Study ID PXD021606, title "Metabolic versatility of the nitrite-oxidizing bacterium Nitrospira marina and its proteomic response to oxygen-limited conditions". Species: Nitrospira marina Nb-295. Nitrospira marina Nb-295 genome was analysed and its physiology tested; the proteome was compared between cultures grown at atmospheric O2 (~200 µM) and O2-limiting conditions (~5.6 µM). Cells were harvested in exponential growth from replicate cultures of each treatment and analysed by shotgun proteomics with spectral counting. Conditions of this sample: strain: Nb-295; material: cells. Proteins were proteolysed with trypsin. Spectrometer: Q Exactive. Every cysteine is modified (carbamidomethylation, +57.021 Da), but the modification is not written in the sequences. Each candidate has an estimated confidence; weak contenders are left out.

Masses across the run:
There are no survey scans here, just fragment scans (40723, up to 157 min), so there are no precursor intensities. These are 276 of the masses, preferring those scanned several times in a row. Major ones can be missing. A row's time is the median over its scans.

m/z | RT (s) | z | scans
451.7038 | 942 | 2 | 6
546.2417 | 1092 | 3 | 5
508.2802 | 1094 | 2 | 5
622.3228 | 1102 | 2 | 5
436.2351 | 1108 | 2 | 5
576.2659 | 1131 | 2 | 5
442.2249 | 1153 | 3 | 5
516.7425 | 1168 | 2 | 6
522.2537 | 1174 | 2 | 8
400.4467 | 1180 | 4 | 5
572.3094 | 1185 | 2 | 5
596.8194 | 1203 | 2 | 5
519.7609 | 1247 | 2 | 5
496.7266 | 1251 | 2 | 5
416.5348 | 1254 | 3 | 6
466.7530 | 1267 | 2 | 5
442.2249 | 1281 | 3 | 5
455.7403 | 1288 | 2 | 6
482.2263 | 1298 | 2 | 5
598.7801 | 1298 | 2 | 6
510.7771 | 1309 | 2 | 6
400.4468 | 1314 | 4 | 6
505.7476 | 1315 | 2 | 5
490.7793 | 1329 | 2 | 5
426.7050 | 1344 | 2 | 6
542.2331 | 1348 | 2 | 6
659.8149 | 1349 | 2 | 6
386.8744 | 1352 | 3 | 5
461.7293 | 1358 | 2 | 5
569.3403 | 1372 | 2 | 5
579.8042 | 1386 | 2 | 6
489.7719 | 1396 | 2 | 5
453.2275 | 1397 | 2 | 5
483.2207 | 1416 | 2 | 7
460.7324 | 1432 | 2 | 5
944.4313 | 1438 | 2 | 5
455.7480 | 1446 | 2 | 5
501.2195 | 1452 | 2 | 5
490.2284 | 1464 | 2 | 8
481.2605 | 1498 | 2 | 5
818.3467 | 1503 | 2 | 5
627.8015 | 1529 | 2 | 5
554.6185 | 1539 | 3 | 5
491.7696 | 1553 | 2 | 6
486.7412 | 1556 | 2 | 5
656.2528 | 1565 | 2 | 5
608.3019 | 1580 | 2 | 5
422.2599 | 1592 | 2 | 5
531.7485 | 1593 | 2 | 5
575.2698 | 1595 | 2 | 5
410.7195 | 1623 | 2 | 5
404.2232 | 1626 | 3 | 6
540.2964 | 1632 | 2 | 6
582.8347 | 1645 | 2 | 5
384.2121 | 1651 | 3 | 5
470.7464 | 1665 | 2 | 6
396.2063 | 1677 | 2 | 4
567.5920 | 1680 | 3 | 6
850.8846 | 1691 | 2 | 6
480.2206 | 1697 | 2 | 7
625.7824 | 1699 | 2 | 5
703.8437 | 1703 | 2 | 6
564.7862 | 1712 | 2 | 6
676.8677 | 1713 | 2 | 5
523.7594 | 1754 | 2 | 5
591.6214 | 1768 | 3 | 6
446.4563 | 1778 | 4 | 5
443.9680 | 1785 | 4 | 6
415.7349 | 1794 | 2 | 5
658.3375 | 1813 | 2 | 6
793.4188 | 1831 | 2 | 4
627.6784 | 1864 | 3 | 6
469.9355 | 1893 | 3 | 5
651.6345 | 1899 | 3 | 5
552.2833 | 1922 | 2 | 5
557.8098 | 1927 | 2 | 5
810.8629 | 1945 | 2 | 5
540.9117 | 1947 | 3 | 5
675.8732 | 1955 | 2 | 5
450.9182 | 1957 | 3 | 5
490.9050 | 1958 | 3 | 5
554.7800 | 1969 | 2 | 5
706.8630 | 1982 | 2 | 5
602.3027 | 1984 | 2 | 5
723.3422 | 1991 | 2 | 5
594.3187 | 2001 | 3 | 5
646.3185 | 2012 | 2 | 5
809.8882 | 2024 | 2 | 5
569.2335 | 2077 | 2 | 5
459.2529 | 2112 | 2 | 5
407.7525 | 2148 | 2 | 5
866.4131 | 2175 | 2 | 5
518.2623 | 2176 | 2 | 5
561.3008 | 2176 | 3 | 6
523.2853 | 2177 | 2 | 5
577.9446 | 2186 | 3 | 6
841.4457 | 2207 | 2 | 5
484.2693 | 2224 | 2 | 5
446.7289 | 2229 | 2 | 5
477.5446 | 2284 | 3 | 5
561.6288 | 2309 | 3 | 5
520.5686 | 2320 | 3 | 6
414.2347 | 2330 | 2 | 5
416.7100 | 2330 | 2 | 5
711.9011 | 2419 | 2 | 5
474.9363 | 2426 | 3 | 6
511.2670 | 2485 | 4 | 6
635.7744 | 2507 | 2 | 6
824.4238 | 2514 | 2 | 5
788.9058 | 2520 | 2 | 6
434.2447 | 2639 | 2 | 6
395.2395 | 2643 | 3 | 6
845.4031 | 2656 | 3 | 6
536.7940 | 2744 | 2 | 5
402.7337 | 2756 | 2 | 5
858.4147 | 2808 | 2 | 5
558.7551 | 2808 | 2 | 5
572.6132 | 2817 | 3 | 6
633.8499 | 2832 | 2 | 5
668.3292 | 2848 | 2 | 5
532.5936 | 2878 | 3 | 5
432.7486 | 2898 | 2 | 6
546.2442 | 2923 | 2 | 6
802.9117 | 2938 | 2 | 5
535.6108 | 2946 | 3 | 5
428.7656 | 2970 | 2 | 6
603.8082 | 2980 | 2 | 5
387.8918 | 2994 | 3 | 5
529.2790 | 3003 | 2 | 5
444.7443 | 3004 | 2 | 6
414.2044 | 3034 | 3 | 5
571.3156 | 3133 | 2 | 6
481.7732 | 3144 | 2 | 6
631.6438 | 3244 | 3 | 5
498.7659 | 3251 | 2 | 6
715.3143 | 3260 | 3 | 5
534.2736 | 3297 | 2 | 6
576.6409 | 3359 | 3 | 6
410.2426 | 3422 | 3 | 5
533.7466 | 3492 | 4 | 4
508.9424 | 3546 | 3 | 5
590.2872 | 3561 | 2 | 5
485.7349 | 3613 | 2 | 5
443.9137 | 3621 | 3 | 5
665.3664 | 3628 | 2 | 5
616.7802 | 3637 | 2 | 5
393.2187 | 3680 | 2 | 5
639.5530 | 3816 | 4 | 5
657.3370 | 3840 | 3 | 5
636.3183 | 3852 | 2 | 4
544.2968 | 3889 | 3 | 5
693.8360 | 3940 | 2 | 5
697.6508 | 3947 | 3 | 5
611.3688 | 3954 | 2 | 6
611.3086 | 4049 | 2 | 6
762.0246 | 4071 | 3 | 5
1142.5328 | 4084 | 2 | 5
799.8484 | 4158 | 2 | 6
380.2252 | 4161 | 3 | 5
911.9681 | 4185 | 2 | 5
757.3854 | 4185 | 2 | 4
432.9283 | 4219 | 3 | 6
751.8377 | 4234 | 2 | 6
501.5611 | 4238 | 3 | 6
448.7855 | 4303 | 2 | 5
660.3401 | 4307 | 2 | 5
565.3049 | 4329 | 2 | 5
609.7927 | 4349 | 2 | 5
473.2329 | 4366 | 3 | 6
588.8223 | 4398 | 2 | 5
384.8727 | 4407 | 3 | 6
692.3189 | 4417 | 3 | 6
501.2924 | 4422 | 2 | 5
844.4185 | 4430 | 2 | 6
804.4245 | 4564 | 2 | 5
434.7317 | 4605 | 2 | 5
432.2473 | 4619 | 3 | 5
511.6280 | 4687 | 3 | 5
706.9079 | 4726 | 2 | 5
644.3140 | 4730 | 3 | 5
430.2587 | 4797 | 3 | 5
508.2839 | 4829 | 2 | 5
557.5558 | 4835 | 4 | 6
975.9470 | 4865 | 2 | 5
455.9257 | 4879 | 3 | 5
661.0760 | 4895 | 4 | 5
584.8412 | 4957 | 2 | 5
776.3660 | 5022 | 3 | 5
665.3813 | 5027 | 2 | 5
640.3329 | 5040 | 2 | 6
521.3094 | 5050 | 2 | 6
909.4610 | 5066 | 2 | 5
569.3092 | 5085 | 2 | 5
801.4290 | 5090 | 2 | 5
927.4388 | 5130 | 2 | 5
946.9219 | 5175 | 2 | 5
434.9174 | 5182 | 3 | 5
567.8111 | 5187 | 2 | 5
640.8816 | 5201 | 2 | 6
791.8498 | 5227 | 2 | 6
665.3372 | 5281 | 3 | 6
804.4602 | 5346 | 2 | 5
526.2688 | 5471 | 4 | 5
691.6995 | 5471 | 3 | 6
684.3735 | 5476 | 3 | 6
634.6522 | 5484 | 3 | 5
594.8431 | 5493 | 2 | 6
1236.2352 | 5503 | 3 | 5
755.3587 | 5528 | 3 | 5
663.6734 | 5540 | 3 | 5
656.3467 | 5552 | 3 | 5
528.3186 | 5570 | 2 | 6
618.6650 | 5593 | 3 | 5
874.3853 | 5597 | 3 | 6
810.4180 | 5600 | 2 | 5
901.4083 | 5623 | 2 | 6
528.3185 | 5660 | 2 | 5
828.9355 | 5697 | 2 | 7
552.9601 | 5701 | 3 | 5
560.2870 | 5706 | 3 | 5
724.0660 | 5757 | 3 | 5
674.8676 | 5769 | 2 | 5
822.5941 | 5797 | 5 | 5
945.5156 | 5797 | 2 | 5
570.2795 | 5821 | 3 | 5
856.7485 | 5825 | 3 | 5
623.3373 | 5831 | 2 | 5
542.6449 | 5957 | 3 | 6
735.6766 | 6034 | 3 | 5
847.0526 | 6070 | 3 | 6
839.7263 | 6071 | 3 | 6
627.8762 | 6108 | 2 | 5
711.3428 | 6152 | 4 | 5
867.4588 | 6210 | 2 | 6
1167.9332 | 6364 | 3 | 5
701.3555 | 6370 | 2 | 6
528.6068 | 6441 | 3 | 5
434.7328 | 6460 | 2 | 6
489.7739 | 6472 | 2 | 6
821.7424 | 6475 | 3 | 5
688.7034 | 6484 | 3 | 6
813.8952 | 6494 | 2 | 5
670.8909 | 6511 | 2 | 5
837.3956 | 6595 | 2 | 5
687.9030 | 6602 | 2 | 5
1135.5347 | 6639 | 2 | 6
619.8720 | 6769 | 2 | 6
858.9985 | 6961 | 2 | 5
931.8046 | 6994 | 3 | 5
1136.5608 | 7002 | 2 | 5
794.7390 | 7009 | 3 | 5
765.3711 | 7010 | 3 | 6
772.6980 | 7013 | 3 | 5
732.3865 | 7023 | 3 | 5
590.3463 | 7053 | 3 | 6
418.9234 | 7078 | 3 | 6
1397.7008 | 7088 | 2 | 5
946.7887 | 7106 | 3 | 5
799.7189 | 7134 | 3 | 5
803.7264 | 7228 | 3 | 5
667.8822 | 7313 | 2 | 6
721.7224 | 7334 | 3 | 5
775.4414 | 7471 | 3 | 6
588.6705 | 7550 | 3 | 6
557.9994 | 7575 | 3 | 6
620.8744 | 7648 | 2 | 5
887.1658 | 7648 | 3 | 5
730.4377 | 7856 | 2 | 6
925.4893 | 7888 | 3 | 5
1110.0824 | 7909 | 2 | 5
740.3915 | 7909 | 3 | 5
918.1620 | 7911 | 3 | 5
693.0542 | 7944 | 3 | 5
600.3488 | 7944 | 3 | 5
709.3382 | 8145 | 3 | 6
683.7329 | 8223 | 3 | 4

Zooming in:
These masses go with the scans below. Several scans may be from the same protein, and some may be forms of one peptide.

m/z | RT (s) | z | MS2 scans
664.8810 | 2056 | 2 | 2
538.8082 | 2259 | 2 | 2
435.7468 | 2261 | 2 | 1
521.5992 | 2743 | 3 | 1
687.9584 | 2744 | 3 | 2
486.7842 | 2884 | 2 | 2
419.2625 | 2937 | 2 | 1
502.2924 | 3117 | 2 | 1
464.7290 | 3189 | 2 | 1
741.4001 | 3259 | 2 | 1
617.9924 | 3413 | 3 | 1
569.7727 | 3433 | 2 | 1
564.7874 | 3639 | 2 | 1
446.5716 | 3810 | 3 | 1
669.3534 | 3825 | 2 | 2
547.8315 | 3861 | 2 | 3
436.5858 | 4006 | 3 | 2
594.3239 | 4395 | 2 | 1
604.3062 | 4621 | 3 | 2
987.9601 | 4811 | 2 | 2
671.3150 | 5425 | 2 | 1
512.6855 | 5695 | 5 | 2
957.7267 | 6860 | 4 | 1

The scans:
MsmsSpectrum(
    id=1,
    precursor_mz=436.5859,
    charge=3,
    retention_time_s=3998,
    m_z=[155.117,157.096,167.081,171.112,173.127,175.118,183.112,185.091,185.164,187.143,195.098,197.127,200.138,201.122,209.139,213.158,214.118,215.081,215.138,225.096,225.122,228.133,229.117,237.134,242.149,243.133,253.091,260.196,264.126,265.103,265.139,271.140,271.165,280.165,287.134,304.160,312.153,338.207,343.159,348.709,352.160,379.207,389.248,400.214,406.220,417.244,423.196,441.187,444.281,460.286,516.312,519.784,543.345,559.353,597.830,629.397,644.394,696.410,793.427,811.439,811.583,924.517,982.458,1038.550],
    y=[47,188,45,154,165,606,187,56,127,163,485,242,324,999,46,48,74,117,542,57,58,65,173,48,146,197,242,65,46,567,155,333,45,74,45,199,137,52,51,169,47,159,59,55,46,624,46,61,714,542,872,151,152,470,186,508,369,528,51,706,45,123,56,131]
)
Proposed sequence: LGVNIDHVATLR
Chance of being right: 0.99
Other possibilities: n/a
Protein: Pyridoxine 5'-phosphate synthase (pdxJ, A0ABM8QUY0, Nitrospira defluvii)
Peak labels: 171.112 b2; 175.118 y1; 271.140 internal-GVN; 343.159 internal-NID; 348.709 y6++; 352.160 internal-DHV; 389.248 y3; 406.220 y7++; 423.196 internal-DHVA; 460.286 y4; 519.784 y9++; 559.353 y5; 597.830 y11++; 696.410 y6; 793.427 y7-H2O; 811.439 y7; 924.517 y8

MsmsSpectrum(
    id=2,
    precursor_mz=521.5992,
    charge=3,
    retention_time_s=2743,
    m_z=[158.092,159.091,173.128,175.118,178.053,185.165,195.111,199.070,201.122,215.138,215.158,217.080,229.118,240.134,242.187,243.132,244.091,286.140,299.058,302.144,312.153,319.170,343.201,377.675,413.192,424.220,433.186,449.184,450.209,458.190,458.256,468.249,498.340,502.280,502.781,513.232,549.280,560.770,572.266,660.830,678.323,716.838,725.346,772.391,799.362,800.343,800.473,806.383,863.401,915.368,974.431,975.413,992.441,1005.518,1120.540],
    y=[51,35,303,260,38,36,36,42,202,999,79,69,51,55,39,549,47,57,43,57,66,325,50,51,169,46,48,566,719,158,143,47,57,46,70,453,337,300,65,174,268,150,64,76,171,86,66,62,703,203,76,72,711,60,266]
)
Proposed sequence: unknown

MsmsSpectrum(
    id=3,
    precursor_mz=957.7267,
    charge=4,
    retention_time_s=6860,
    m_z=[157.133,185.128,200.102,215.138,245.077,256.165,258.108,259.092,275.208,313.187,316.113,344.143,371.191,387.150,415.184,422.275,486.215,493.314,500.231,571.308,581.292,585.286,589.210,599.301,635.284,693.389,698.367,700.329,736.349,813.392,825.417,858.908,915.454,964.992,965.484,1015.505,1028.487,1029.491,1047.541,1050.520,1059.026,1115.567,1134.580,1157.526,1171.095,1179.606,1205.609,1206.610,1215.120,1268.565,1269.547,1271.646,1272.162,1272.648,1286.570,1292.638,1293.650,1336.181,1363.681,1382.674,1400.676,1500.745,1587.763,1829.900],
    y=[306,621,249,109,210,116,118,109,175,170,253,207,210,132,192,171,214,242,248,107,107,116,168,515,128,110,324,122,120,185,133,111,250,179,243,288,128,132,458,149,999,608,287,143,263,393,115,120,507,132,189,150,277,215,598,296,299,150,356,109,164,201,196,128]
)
Proposed sequence: ASDGTTQYFMAILTDLSEREQM(+15.99)LEALRHTEQVK
Chance of being right: 0.60
Other possibilities: another sequence or form (0.40)
Protein: histidine kinase (NIDE1772, D8PE44, Nitrospira defluvii), if the peptide is right
Peak labels: 371.191 y6++; 1050.520 y17++; 1206.610 y20-NH3++; 1215.120 y20++; 1268.565 b12-H2O; 1269.547 b12-NH3; 1271.646 y21++; 1286.570 b12

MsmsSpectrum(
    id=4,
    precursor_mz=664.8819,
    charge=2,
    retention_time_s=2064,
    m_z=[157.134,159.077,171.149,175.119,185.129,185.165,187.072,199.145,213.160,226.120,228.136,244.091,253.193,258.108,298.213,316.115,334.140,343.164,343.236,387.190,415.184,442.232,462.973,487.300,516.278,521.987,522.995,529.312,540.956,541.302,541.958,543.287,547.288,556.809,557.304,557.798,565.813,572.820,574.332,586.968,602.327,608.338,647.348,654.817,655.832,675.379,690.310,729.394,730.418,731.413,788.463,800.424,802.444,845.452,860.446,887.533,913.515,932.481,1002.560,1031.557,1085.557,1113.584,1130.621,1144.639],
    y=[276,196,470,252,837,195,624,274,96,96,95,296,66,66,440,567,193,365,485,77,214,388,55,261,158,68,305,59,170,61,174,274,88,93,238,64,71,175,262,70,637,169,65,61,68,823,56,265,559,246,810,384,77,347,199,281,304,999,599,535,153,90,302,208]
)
Proposed sequence: IAIVSDKPQTTR
Chance of being right: 0.99
Other possibilities: n/a
Protein: GTPase Era (era, A0ABM8RD60, Nitrospira defluvii)
Peak labels: 157.134 a2; 175.119 y1; 185.129 b2; 298.213 b3; 516.278 y9++; 572.820 y10++; 602.327 y5; 608.338 y11++; 730.418 y6; 845.452 y7; 932.481 y8; 1031.557 y9; 1144.639 y10

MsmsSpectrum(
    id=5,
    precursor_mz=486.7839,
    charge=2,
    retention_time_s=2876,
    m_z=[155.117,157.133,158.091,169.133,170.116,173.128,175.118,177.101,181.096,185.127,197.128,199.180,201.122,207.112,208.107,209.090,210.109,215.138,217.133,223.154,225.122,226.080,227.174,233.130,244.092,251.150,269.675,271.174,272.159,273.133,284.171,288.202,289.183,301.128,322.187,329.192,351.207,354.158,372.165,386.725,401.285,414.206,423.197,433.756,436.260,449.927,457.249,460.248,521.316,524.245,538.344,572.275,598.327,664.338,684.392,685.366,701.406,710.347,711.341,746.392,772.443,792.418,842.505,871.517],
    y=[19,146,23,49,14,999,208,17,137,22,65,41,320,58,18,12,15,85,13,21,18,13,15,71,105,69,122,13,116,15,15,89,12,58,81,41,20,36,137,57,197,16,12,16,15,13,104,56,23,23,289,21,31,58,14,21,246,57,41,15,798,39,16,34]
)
Proposed sequence: TVAYHLLR
Chance of being right: 0.99
Other possibilities: n/a
Protein: Putative Sulfite reductase, contains SirA-like domain (Modular protein) (NIDE0407, D8PAC5, Nitrospira defluvii)
Peak labels: 158.091 y1-NH3; 173.128 a2; 175.118 y1; 199.180 internal-LL-CO; 201.122 b2; 223.154 internal-HL-CO; 227.174 internal-LL; 251.150 internal-HL; 269.675 y4++; 271.174 y2-NH3; 272.159 b3; 273.133 internal-YH-CO; 288.202 y2; 301.128 internal-YH; 351.207 y5++; 372.165 internal-AYH; 386.725 y6++; 401.285 y3; 436.260 y7++; 521.316 y4-NH3; 538.344 y4; 572.275 b5; 685.366 b6; 701.406 y5; 772.443 y6; 871.517 y7

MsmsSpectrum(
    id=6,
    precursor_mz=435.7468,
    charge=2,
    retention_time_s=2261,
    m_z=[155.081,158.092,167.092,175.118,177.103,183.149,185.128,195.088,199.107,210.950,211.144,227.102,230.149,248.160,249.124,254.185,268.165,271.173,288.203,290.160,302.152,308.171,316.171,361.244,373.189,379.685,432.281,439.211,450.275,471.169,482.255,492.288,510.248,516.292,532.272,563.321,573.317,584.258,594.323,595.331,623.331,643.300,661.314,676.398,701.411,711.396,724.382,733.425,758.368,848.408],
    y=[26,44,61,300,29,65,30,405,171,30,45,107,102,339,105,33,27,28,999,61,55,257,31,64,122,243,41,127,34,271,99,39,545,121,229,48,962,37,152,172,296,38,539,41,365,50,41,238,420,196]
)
Proposed sequence: HGIMALTK
Chance of being right: 0.99
Other possibilities: n/a
Protein: 3-oxoacyl-(Acyl-carrier-protein) reductase (fabG, A0A0K2GC46, Nitrospira moscoviensis)
Peak labels: 167.092 a2; 195.088 b2; 230.149 y2-H2O; 248.160 y2; 290.160 b3-H2O; 302.152 internal-GIM; 308.171 b3; 316.171 internal-IMA; 361.244 y3; 373.189 internal-GIMA; 432.281 y4; 439.211 b4; 482.255 a5; 510.248 b5; 563.321 y5; 623.331 b6; 676.398 y6; 724.382 b7; 733.425 y7

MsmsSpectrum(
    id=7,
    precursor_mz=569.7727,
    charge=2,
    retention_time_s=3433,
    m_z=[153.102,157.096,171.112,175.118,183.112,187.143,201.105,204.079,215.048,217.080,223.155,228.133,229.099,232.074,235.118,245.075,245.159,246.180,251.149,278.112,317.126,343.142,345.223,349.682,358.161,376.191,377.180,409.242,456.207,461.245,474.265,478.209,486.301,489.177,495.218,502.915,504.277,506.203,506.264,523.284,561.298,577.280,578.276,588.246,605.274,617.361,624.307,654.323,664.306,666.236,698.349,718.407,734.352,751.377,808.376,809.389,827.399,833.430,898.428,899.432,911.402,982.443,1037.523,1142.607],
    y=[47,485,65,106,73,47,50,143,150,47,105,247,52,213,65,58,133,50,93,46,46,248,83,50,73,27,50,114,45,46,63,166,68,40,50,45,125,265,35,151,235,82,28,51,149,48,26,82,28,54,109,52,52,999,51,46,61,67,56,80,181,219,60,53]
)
Proposed sequence: GVACPMNYVK
Chance of being right: 0.99
Other possibilities: n/a
Protein: Putative Sulfite reductase, contains SirA-like domain (Modular protein) (NIDE0407, D8PAC5, Nitrospira defluvii)
Peak labels: 157.096 b2; 228.133 b3; 246.180 y2; 343.142 internal-PMN; 376.191 y6++; 377.180 internal-NYV; 409.242 y3; 456.207 y7++; 506.203 internal-PMNY; 523.284 y4; 605.274 internal-PMNYV; 654.323 y5; 734.352 y6-NH3; 751.377 y6; 911.402 y7; 982.443 y8

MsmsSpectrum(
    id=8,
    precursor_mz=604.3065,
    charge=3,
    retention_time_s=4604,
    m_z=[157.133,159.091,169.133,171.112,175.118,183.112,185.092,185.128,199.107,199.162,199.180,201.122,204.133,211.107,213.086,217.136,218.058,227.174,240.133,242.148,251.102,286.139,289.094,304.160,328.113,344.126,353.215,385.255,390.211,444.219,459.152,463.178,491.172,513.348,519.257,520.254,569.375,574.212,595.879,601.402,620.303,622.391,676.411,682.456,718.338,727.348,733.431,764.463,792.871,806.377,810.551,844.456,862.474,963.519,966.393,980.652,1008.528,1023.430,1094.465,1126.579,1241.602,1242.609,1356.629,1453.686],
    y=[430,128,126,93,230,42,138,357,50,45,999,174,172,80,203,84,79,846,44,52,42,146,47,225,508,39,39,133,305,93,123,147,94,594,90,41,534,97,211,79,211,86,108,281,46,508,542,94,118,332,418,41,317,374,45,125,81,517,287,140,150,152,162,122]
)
Proposed sequence: ILMPDDYTEGYPLRK
Chance of being right: 0.99
Other possibilities: n/a
Protein: NADH-quinone oxidoreductase subunit C (nuoC, A0A0K2G6P8, Nitrospira moscoviensis)
Peak labels: 199.180 a2; 227.174 b2; 328.113 internal-PDD; 344.126 internal-MPD; 459.152 internal-MPDD; 491.172 internal-PDDY; 513.348 y4; 676.411 y5; 718.338 y12-H2O++; 727.348 y12++; 733.431 y6; 792.871 y13++; 844.456 y7-H2O; 862.474 y7; 963.519 y8; 1126.579 y9; 1241.602 y10; 1242.609 y10 M+1; 1356.629 y11; 1453.686 y12

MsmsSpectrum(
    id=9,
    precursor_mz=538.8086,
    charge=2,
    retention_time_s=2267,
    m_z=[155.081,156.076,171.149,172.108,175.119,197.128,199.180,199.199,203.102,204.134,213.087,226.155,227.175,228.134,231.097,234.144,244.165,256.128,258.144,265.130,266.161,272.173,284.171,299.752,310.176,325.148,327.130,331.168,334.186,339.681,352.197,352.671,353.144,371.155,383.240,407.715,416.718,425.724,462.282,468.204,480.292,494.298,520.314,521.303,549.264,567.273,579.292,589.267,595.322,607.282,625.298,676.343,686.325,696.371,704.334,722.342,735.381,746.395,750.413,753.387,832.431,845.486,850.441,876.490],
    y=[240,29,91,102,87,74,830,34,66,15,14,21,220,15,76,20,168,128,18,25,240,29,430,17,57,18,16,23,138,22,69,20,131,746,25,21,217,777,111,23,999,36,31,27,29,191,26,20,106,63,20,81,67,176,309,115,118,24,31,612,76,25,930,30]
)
Proposed sequence: LLPGTDPVHK
Chance of being right: 0.99
Other possibilities: n/a
Protein: ATP-dependent zinc metalloprotease FtsH (ftsH, A0ABM8RQR2, Nitrospira defluvii)
Peak labels: 155.081 internal-PG; 197.128 internal-PV; 199.180 a2; 213.087 internal-DP; 227.175 b2; 256.128 internal-PGT; 266.161 y2-H2O; 284.171 y2; 334.186 internal-PVH; 339.681 y6-H2O++; 371.155 internal-PGTD; 383.240 y3; 416.718 y8-H2O++; 425.724 y8++; 462.282 y4-H2O; 480.292 y4; 567.273 internal-PGTDPV; 595.322 y5; 696.371 y6; 735.381 y7-H2O; 753.387 y7; 832.431 y8-H2O; 850.441 y8

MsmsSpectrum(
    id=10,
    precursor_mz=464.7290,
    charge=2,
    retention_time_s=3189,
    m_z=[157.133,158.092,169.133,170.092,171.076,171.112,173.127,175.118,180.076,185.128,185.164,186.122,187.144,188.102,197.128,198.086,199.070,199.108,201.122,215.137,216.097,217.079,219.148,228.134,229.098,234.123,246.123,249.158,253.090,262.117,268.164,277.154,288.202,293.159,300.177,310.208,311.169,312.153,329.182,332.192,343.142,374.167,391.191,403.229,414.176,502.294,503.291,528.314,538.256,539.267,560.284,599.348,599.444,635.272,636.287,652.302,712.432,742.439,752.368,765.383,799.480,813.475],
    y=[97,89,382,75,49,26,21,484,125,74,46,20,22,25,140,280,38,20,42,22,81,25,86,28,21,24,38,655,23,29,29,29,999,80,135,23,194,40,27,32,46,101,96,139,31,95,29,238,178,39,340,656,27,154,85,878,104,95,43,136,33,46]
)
Proposed sequence: YINFTDR
Chance of being right: 0.75
Other possibilities: another sequence or form (0.25)
Protein: Putative TonB-dependent receptor (NITMOv2_0554, A0A0K2G7T3, Nitrospira moscoviensis), if the peptide is right
Peak labels: 158.092 y1-NH3; 175.118 y1; 249.158 a2; 277.154 b2; 374.167 b3-NH3; 391.191 b3; 538.256 b4; 635.272 y5-NH3; 652.302 y5; 765.383 y6

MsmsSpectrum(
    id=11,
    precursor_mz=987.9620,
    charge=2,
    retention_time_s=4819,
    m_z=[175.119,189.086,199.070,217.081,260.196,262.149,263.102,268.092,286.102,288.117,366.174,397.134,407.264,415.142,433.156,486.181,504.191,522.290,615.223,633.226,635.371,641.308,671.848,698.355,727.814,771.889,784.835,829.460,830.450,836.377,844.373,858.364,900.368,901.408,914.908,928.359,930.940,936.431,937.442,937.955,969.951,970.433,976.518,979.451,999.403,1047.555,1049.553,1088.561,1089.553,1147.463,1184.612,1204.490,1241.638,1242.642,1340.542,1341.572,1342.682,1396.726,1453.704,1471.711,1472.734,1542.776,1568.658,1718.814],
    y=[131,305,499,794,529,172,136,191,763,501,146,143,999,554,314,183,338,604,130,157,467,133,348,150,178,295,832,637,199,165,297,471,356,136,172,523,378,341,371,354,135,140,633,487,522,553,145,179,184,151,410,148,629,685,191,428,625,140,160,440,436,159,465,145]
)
Proposed sequence: DTSEAETGHAFGHLDFLK
Chance of being right: 0.99
Other possibilities: n/a
Protein: Rubrerythrin (rbr, A0A0K2GJA4, Nitrospira moscoviensis)
Peak labels: 189.086 a2; 199.070 b2-H2O; 217.081 b2; 260.196 y2; 263.102 internal-DF; 286.102 b3-H2O; 288.117 internal-SEA; 366.174 internal-HLD; 407.264 y3; 415.142 b4-H2O; 433.156 b4; 486.181 b5-H2O; 504.191 b5; 522.290 y4; 615.223 b6-H2O; 633.226 b6; 635.371 y5; 671.848 y12++; 771.889 y14++; 784.835 b15++; 829.460 y7; 858.364 b16++; 900.368 a9; 914.908 b17++; 928.359 b9; 976.518 y8; 979.451 precursor-NH3++; 999.403 b10; 1047.555 y9; 1184.612 y10; 1241.638 y11; 1242.642 y11 M+1; 1340.542 b13; 1342.682 y12; 1453.704 y13-H2O; 1471.711 y13; 1542.776 y14; 1568.658 b15

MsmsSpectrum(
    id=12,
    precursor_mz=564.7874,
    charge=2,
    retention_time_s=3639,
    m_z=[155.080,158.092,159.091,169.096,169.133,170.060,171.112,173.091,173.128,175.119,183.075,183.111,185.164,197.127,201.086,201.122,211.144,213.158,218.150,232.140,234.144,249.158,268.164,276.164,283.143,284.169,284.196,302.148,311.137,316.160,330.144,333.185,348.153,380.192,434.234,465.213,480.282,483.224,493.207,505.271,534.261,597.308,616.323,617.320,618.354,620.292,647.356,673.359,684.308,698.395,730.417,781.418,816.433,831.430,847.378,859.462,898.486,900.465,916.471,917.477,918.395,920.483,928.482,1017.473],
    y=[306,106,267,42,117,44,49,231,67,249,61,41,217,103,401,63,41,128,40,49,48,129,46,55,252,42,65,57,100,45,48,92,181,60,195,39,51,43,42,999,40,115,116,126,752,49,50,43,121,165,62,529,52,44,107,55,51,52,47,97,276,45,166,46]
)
Proposed sequence: EAFYIATTGR
Chance of being right: 0.99
Other possibilities: n/a
Protein: Acetolactate synthase (ilvI, A0A0K2G8J7, Nitrospira moscoviensis)
Peak labels: 158.092 y1-NH3; 173.091 a2; 175.119 y1; 183.075 b2-H2O; 201.086 b2; 232.140 y2; 283.143 internal-FY-CO; 311.137 internal-FY; 316.160 y3-NH3; 330.144 b3-H2O; 333.185 y3; 348.153 b3; 434.234 y4; 493.207 b4-H2O; 505.271 y5; 618.354 y6; 781.418 y7; 928.482 y8

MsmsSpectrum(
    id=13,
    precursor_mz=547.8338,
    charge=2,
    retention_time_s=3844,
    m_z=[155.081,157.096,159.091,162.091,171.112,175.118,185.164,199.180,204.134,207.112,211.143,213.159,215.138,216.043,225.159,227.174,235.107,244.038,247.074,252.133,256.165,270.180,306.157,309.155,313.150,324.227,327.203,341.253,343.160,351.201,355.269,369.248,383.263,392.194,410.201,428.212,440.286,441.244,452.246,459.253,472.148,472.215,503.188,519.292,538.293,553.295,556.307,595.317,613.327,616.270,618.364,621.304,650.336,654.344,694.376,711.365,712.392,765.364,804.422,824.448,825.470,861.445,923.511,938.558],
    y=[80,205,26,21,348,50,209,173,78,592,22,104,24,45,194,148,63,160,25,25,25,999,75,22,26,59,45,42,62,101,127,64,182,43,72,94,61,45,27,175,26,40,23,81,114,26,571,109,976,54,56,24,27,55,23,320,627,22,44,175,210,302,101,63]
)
Proposed sequence: GVLIVGPPGTGK
Chance of being right: 0.99
Other possibilities: n/a
Protein: ATP-dependent zinc metalloprotease FtsH (ftsH, A0ABM8RQR2, Nitrospira defluvii)
Peak labels: 155.081 internal-GP; 157.096 b2; 185.164 internal-VL-CO; 199.180 internal-LI-CO; 204.134 y2; 213.159 internal-VL; 227.174 internal-LI; 252.133 internal-GPP; 270.180 b3; 309.155 internal-GPPG; 313.150 internal-PGTG; 351.201 internal-VGPP; 355.269 a4; 383.263 b4; 410.201 internal-PPGTG; 441.244 y5-H2O; 459.253 y5; 538.293 y6-H2O; 556.307 y6; 595.317 y7-H2O; 613.327 y7; 712.392 y8; 825.470 y9; 938.558 y10

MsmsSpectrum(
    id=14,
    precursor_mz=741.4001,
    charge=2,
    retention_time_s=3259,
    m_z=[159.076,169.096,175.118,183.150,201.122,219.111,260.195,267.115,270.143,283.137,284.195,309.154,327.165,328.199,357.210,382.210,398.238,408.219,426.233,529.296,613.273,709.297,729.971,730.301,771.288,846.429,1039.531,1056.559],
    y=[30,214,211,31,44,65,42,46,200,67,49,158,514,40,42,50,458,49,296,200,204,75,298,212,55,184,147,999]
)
Proposed sequence: PATGVPIGNTEANLK
Chance of being right: 0.90
Other possibilities: n/a
Protein: Rubrerythrin (rbr, A0A0K2GJA4, Nitrospira moscoviensis)
Peak labels: 159.076 internal-TG; 169.096 b2; 260.195 y2; 270.143 b3; 309.154 b4-H2O; 327.165 b4; 357.210 y3-NH3; 398.238 a5; 408.219 b5-H2O; 426.233 b5; 846.429 y8; 1039.531 y10-NH3; 1056.559 y10

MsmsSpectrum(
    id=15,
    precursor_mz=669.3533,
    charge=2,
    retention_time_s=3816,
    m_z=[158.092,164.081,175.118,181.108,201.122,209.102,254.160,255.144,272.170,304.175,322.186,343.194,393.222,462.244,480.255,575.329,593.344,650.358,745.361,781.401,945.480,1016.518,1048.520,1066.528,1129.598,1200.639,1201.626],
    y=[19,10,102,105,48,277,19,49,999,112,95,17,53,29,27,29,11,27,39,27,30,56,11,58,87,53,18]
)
Proposed sequence: HAIASLGMIGDPR
Chance of being right: 0.99
Other possibilities: n/a
Protein: HEAT repeat domain-containing protein (NSPZN2_11467, A0ABM8QUN7, Nitrospira defluvii)
Peak labels: 158.092 y1-NH3; 175.118 y1; 181.108 a2; 201.122 internal-SL; 209.102 b2; 254.160 y2-H2O; 255.144 y2-NH3; 272.170 y2; 304.175 b3-H2O; 322.186 b3; 343.194 internal-AIAS; 393.222 b4; 462.244 b5-H2O; 480.255 b5; 575.329 b6-H2O; 593.344 b6; 650.358 b7; 745.361 y7; 781.401 b8; 945.480 y9; 1016.518 y10; 1048.520 b11-H2O; 1066.528 b11; 1129.598 y11; 1200.639 y12

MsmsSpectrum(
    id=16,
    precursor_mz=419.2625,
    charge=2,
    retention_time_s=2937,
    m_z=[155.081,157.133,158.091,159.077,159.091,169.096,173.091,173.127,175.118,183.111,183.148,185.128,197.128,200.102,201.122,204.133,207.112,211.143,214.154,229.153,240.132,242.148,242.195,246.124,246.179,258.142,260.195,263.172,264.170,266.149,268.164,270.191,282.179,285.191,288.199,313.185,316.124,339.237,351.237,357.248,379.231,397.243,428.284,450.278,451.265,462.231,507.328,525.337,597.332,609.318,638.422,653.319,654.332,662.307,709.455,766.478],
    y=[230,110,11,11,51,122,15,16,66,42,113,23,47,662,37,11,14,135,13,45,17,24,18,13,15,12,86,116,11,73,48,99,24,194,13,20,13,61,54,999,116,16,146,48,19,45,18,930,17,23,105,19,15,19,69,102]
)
Proposed sequence: AGALPAPLK
Chance of being right: 0.99
Other possibilities: n/a
Protein: Protein translocase subunit SecD (secD, A0A0K2GGE0, Nitrospira moscoviensis)
Peak labels: 157.133 internal-AL-CO; 169.096 internal-PA; 183.148 internal-LP-CO; 185.128 internal-AL; 200.102 b3; 211.143 internal-LP; 242.148 internal-GAL; 260.195 y2; 263.172 y5++; 266.149 internal-PAP; 282.179 internal-ALP; 285.191 a4; 313.185 b4; 339.237 y3-H2O; 357.248 y3; 379.231 internal-LPAP; 428.284 y4; 525.337 y5; 638.422 y6; 709.455 y7; 766.478 y8

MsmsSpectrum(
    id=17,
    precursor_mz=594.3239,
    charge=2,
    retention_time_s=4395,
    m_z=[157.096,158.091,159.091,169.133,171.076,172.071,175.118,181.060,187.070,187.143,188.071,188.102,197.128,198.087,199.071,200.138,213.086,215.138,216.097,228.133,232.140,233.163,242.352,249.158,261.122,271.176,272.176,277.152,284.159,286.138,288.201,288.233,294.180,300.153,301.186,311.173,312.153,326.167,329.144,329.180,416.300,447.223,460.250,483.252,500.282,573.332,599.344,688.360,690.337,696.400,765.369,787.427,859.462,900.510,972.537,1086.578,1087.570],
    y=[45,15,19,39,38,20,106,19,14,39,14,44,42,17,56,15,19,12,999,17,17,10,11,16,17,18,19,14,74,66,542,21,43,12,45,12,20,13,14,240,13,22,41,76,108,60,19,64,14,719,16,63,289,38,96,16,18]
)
Proposed sequence: TNIYPVPDLR
Chance of being right: 0.99
Other possibilities: n/a
Protein: L-2-hydroxyglutarate oxidase (NITMOv2_3317, A0A0K2GFH2, Nitrospira moscoviensis)
Peak labels: 158.091 y1-NH3; 169.133 internal-PV-CO; 175.118 y1; 188.102 a2; 197.128 internal-PV; 198.087 b2-H2O; 199.071 b2-NH3; 200.138 internal-NI-CO; 213.086 internal-PD; 216.097 b2; 228.133 internal-NI; 249.158 internal-IY-CO; 261.122 internal-YP; 271.176 y2-NH3; 277.152 internal-IY; 288.201 y2; 294.180 internal-PVP; 301.186 a3; 311.173 b3-H2O; 312.153 b3-NH3; 326.167 internal-PDL; 329.180 b3; 483.252 y4-NH3; 500.282 y4; 599.344 y5; 688.360 b6; 696.400 y6; 859.462 y7; 972.537 y8

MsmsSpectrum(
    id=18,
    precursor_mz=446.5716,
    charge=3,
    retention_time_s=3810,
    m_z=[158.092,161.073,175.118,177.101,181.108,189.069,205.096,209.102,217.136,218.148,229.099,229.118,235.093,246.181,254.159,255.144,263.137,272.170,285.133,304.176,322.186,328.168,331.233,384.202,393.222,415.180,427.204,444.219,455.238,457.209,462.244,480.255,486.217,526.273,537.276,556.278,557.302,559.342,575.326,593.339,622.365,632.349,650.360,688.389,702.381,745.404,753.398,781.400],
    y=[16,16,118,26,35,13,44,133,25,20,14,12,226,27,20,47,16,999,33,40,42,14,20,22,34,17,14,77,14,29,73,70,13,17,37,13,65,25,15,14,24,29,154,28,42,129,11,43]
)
The same neutral mass as scan 15, in a different charge state and at about the same time. The peaks in common include scan 15's b3, b4, b5, b6, b7, b8, y1 and y2.
Proposed sequence: HAIASLGMIGDPR
Chance of being right: 0.99
Other possibilities: n/a
Protein: HEAT repeat domain-containing protein (NSPZN2_11467, A0ABM8QUN7, Nitrospira defluvii)
Peak labels: 158.092 y1-NH3; 161.073 internal-GM-CO; 175.118 y1; 181.108 a2; 189.069 internal-GM; 209.102 b2; 254.159 y2-H2O; 255.144 y2-NH3; 272.170 y2; 304.176 b3-H2O; 322.186 b3; 393.222 b4; 444.219 y4; 462.244 b5-H2O; 480.255 b5; 557.302 y5; 575.326 b6-H2O; 593.339 b6; 622.365 a7; 632.349 b7-H2O; 650.360 b7; 781.400 b8

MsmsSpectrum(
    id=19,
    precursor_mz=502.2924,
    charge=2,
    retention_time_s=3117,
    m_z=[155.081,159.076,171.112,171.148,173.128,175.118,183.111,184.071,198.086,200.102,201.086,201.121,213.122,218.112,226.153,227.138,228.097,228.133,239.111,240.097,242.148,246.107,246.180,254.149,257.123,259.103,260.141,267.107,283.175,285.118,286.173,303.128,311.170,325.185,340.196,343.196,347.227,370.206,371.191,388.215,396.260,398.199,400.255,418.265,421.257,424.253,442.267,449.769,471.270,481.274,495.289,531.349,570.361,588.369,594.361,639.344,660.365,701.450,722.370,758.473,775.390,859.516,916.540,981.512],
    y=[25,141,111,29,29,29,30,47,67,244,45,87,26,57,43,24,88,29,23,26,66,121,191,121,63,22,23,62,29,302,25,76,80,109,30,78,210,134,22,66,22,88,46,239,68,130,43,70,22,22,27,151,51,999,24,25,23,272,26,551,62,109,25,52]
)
Proposed sequence: SGTGLGLATVK
Chance of being right: 0.99
Other possibilities: n/a
Protein: histidine kinase (NITMOv2_0569, A0A0K2G7U8, Nitrospira moscoviensis)
Peak labels: 159.076 internal-GT; 171.112 internal-GL; 173.128 internal-TV-CO; 183.111 internal-TV-H2O; 201.121 internal-TV; 218.112 a3; 228.097 b3-H2O; 228.133 internal-GLG; 242.148 internal-GLA; 246.107 b3; 246.180 y2; 285.118 b4-H2O; 286.173 y6-NH3++; 303.128 b4; 343.196 internal-GLAT; 347.227 y3; 398.199 b5-H2O; 400.255 y4-H2O; 418.265 y4; 421.257 y9-H2O++; 449.769 y10-H2O++; 531.349 y5; 570.361 y6-H2O; 588.369 y6; 639.344 b8-H2O; 701.450 y7; 758.473 y8; 859.516 y9; 916.540 y10

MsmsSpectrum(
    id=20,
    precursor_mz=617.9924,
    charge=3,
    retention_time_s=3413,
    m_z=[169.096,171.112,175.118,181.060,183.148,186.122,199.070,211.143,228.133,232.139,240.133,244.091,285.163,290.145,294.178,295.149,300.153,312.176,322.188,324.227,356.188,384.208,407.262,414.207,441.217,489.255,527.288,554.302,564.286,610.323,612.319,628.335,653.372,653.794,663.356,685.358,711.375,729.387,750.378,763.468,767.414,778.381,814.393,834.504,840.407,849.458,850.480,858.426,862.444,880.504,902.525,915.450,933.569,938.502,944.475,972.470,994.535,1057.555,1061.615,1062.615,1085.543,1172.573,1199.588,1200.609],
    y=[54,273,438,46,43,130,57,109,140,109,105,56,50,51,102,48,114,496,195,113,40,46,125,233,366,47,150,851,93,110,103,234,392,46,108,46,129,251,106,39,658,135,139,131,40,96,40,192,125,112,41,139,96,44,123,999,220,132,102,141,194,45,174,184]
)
Proposed sequence: no peptide assigned

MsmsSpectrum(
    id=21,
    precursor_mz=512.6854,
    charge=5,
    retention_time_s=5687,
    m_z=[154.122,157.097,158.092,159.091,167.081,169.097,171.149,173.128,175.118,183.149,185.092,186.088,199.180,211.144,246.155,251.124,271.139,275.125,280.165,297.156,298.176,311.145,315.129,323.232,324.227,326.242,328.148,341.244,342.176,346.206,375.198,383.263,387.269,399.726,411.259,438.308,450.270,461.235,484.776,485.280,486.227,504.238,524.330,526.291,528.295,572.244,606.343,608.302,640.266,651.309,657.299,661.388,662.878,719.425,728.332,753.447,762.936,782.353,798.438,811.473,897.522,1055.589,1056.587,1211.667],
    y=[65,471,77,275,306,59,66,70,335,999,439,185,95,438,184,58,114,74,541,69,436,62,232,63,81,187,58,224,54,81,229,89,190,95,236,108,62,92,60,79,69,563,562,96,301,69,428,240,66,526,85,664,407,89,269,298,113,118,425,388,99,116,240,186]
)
Proposed sequence: no confident match

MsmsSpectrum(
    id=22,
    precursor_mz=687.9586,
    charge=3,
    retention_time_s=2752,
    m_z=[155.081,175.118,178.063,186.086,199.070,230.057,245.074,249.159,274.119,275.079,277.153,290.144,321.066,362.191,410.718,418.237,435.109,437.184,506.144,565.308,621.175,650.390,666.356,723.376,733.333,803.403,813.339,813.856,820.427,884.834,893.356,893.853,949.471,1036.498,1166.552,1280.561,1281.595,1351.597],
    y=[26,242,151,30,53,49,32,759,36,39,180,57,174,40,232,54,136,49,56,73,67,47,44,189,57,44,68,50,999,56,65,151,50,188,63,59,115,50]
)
Proposed sequence: YLCCNADESEPGTFKDR
Chance of being right: 0.99
Other possibilities: n/a
Protein: NADH-quinone oxidoreductase subunit F (nuoF, A0A0K2G7R9, Nitrospira moscoviensis)
Peak labels: 155.081 internal-PG; 175.118 y1; 186.086 internal-NA; 245.074 internal-DE; 249.159 a2; 274.119 internal-LC; 275.079 internal-CN; 277.153 b2; 290.144 y2; 321.066 internal-CC; 362.191 y6++; 410.718 y7++; 418.237 y3; 435.109 internal-CCN; 437.184 b3; 506.144 internal-CCNA; 565.308 y4; 666.356 y5; 723.376 y6; 733.333 y13++; 803.403 y7-NH3; 813.339 y14++; 820.427 y7; 884.834 y15-NH3++; 893.356 y15++; 949.471 y8; 1036.498 y9; 1280.561 y11; 1351.597 y12

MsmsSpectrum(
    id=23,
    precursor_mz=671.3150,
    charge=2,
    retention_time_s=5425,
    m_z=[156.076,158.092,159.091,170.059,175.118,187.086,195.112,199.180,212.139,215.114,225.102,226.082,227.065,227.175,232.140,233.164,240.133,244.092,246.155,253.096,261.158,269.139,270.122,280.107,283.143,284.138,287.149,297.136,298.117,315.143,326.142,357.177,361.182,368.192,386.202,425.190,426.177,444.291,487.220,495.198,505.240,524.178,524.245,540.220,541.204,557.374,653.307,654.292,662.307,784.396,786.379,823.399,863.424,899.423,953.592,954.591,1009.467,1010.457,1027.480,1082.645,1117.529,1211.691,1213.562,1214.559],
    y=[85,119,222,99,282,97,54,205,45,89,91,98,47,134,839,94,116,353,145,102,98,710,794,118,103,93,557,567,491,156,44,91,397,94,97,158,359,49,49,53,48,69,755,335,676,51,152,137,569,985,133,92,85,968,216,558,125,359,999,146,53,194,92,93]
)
Proposed sequence: QWQDLFYEGR
Chance of being right: 0.99
Other possibilities: n/a
Protein: Acetolactate synthase (ilvI, A0A0K2G8J7, Nitrospira moscoviensis)
Peak labels: 158.092 y1-NH3; 159.091 W immonium; 175.118 y1; 215.114 y2-NH3; 232.140 y2; 233.164 internal-LF-CO; 244.092 internal-QD; 261.158 internal-LF; 287.149 a2; 297.136 b2-H2O; 298.117 b2-NH3; 315.143 b2; 357.177 internal-QDL; 361.182 y3; 425.190 b3-H2O; 426.177 b3-NH3; 505.240 y8-H2O++; 524.245 y4; 540.220 b4-H2O; 541.204 b4-NH3; 653.307 b5-H2O; 654.292 b5-NH3; 662.307 precursor-H2O++; 784.396 y6; 899.423 y7; 1009.467 y8-H2O; 1010.457 y8-NH3; 1027.480 y8; 1213.562 y9; 1214.559 y9 M+1

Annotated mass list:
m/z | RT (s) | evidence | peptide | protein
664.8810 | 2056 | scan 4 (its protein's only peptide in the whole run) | IAIVSDKPQTTR | era (rests on one peptide)
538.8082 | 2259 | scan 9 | LLPGTDPVHK | ftsH
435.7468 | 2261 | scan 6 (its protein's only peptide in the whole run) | HGIMALTK | fabG (rests on one peptide)
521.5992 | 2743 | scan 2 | unknown | -
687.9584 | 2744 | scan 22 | YLCCNADESEPGTFKDR | nuoF
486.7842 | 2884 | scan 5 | TVAYHLLR | Putative Sulfite reductase, contains SirA-like domain (Modular protein) (D8PAC5)
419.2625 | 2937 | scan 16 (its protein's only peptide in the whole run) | AGALPAPLK | secD (rests on one peptide)
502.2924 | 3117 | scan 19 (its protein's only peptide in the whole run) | SGTGLGLATVK | histidine kinase (A0A0K2G7U8) (rests on one peptide)
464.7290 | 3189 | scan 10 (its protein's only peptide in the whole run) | YINFTDR (uncertain) | Putative TonB-dependent receptor (A0A0K2G7T3), if the peptide is right (rests on one peptide)
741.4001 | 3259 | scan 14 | PATGVPIGNTEANLK | rbr
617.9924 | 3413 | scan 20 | unknown | -
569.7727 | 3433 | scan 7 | GVACPMNYVK | Putative Sulfite reductase, contains SirA-like domain (Modular protein) (D8PAC5)
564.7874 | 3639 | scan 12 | EAFYIATTGR | ilvI
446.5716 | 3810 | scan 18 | HAIASLGMIGDPR | HEAT repeat domain-containing protein (A0ABM8QUN7)
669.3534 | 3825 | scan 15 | HAIASLGMIGDPR | HEAT repeat domain-containing protein (A0ABM8QUN7)
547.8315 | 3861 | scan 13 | GVLIVGPPGTGK | ftsH
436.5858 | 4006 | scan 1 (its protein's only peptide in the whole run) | LGVNIDHVATLR | pdxJ (rests on one peptide)
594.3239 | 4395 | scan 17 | TNIYPVPDLR | L-2-hydroxyglutarate oxidase (A0A0K2GFH2)
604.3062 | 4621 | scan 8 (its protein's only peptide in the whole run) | ILMPDDYTEGYPLRK | nuoC (rests on one peptide)
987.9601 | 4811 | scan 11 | DTSEAETGHAFGHLDFLK | rbr
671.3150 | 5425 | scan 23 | QWQDLFYEGR | ilvI
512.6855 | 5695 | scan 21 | unknown | -
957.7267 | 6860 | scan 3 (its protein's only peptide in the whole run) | ASDGTTQYFMAILTDLSEREQM(+15.99)LEALRHTEQVK (uncertain) | histidine kinase (D8PE44), if the peptide is right (rests on one peptide)

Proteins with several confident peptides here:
- Scans 5 and 7: 2 peptides of Putative Sulfite reductase, contains SirA-like domain (Modular protein) (NIDE0407, D8PAC5, Nitrospira defluvii). These scans cover residues 175-182 and 778-787 of its 847 residues.
- Scans 9 and 13: 2 peptides of ATP-dependent zinc metalloprotease FtsH (ftsH, A0ABM8RQR2, Nitrospira defluvii). These scans cover residues 189-200 and 426-435 of its 604 residues.
- Scans 11 and 14: 2 peptides of Rubrerythrin (rbr, A0A0K2GJA4, Nitrospira moscoviensis). These scans cover residues 49-66 and 71-85 of its 141 residues.
- Scans 12 and 23: 2 peptides of Acetolactate synthase (ilvI, A0A0K2G8J7, Nitrospira moscoviensis). These scans cover residues 143-152 and 482-491 of its 591 residues.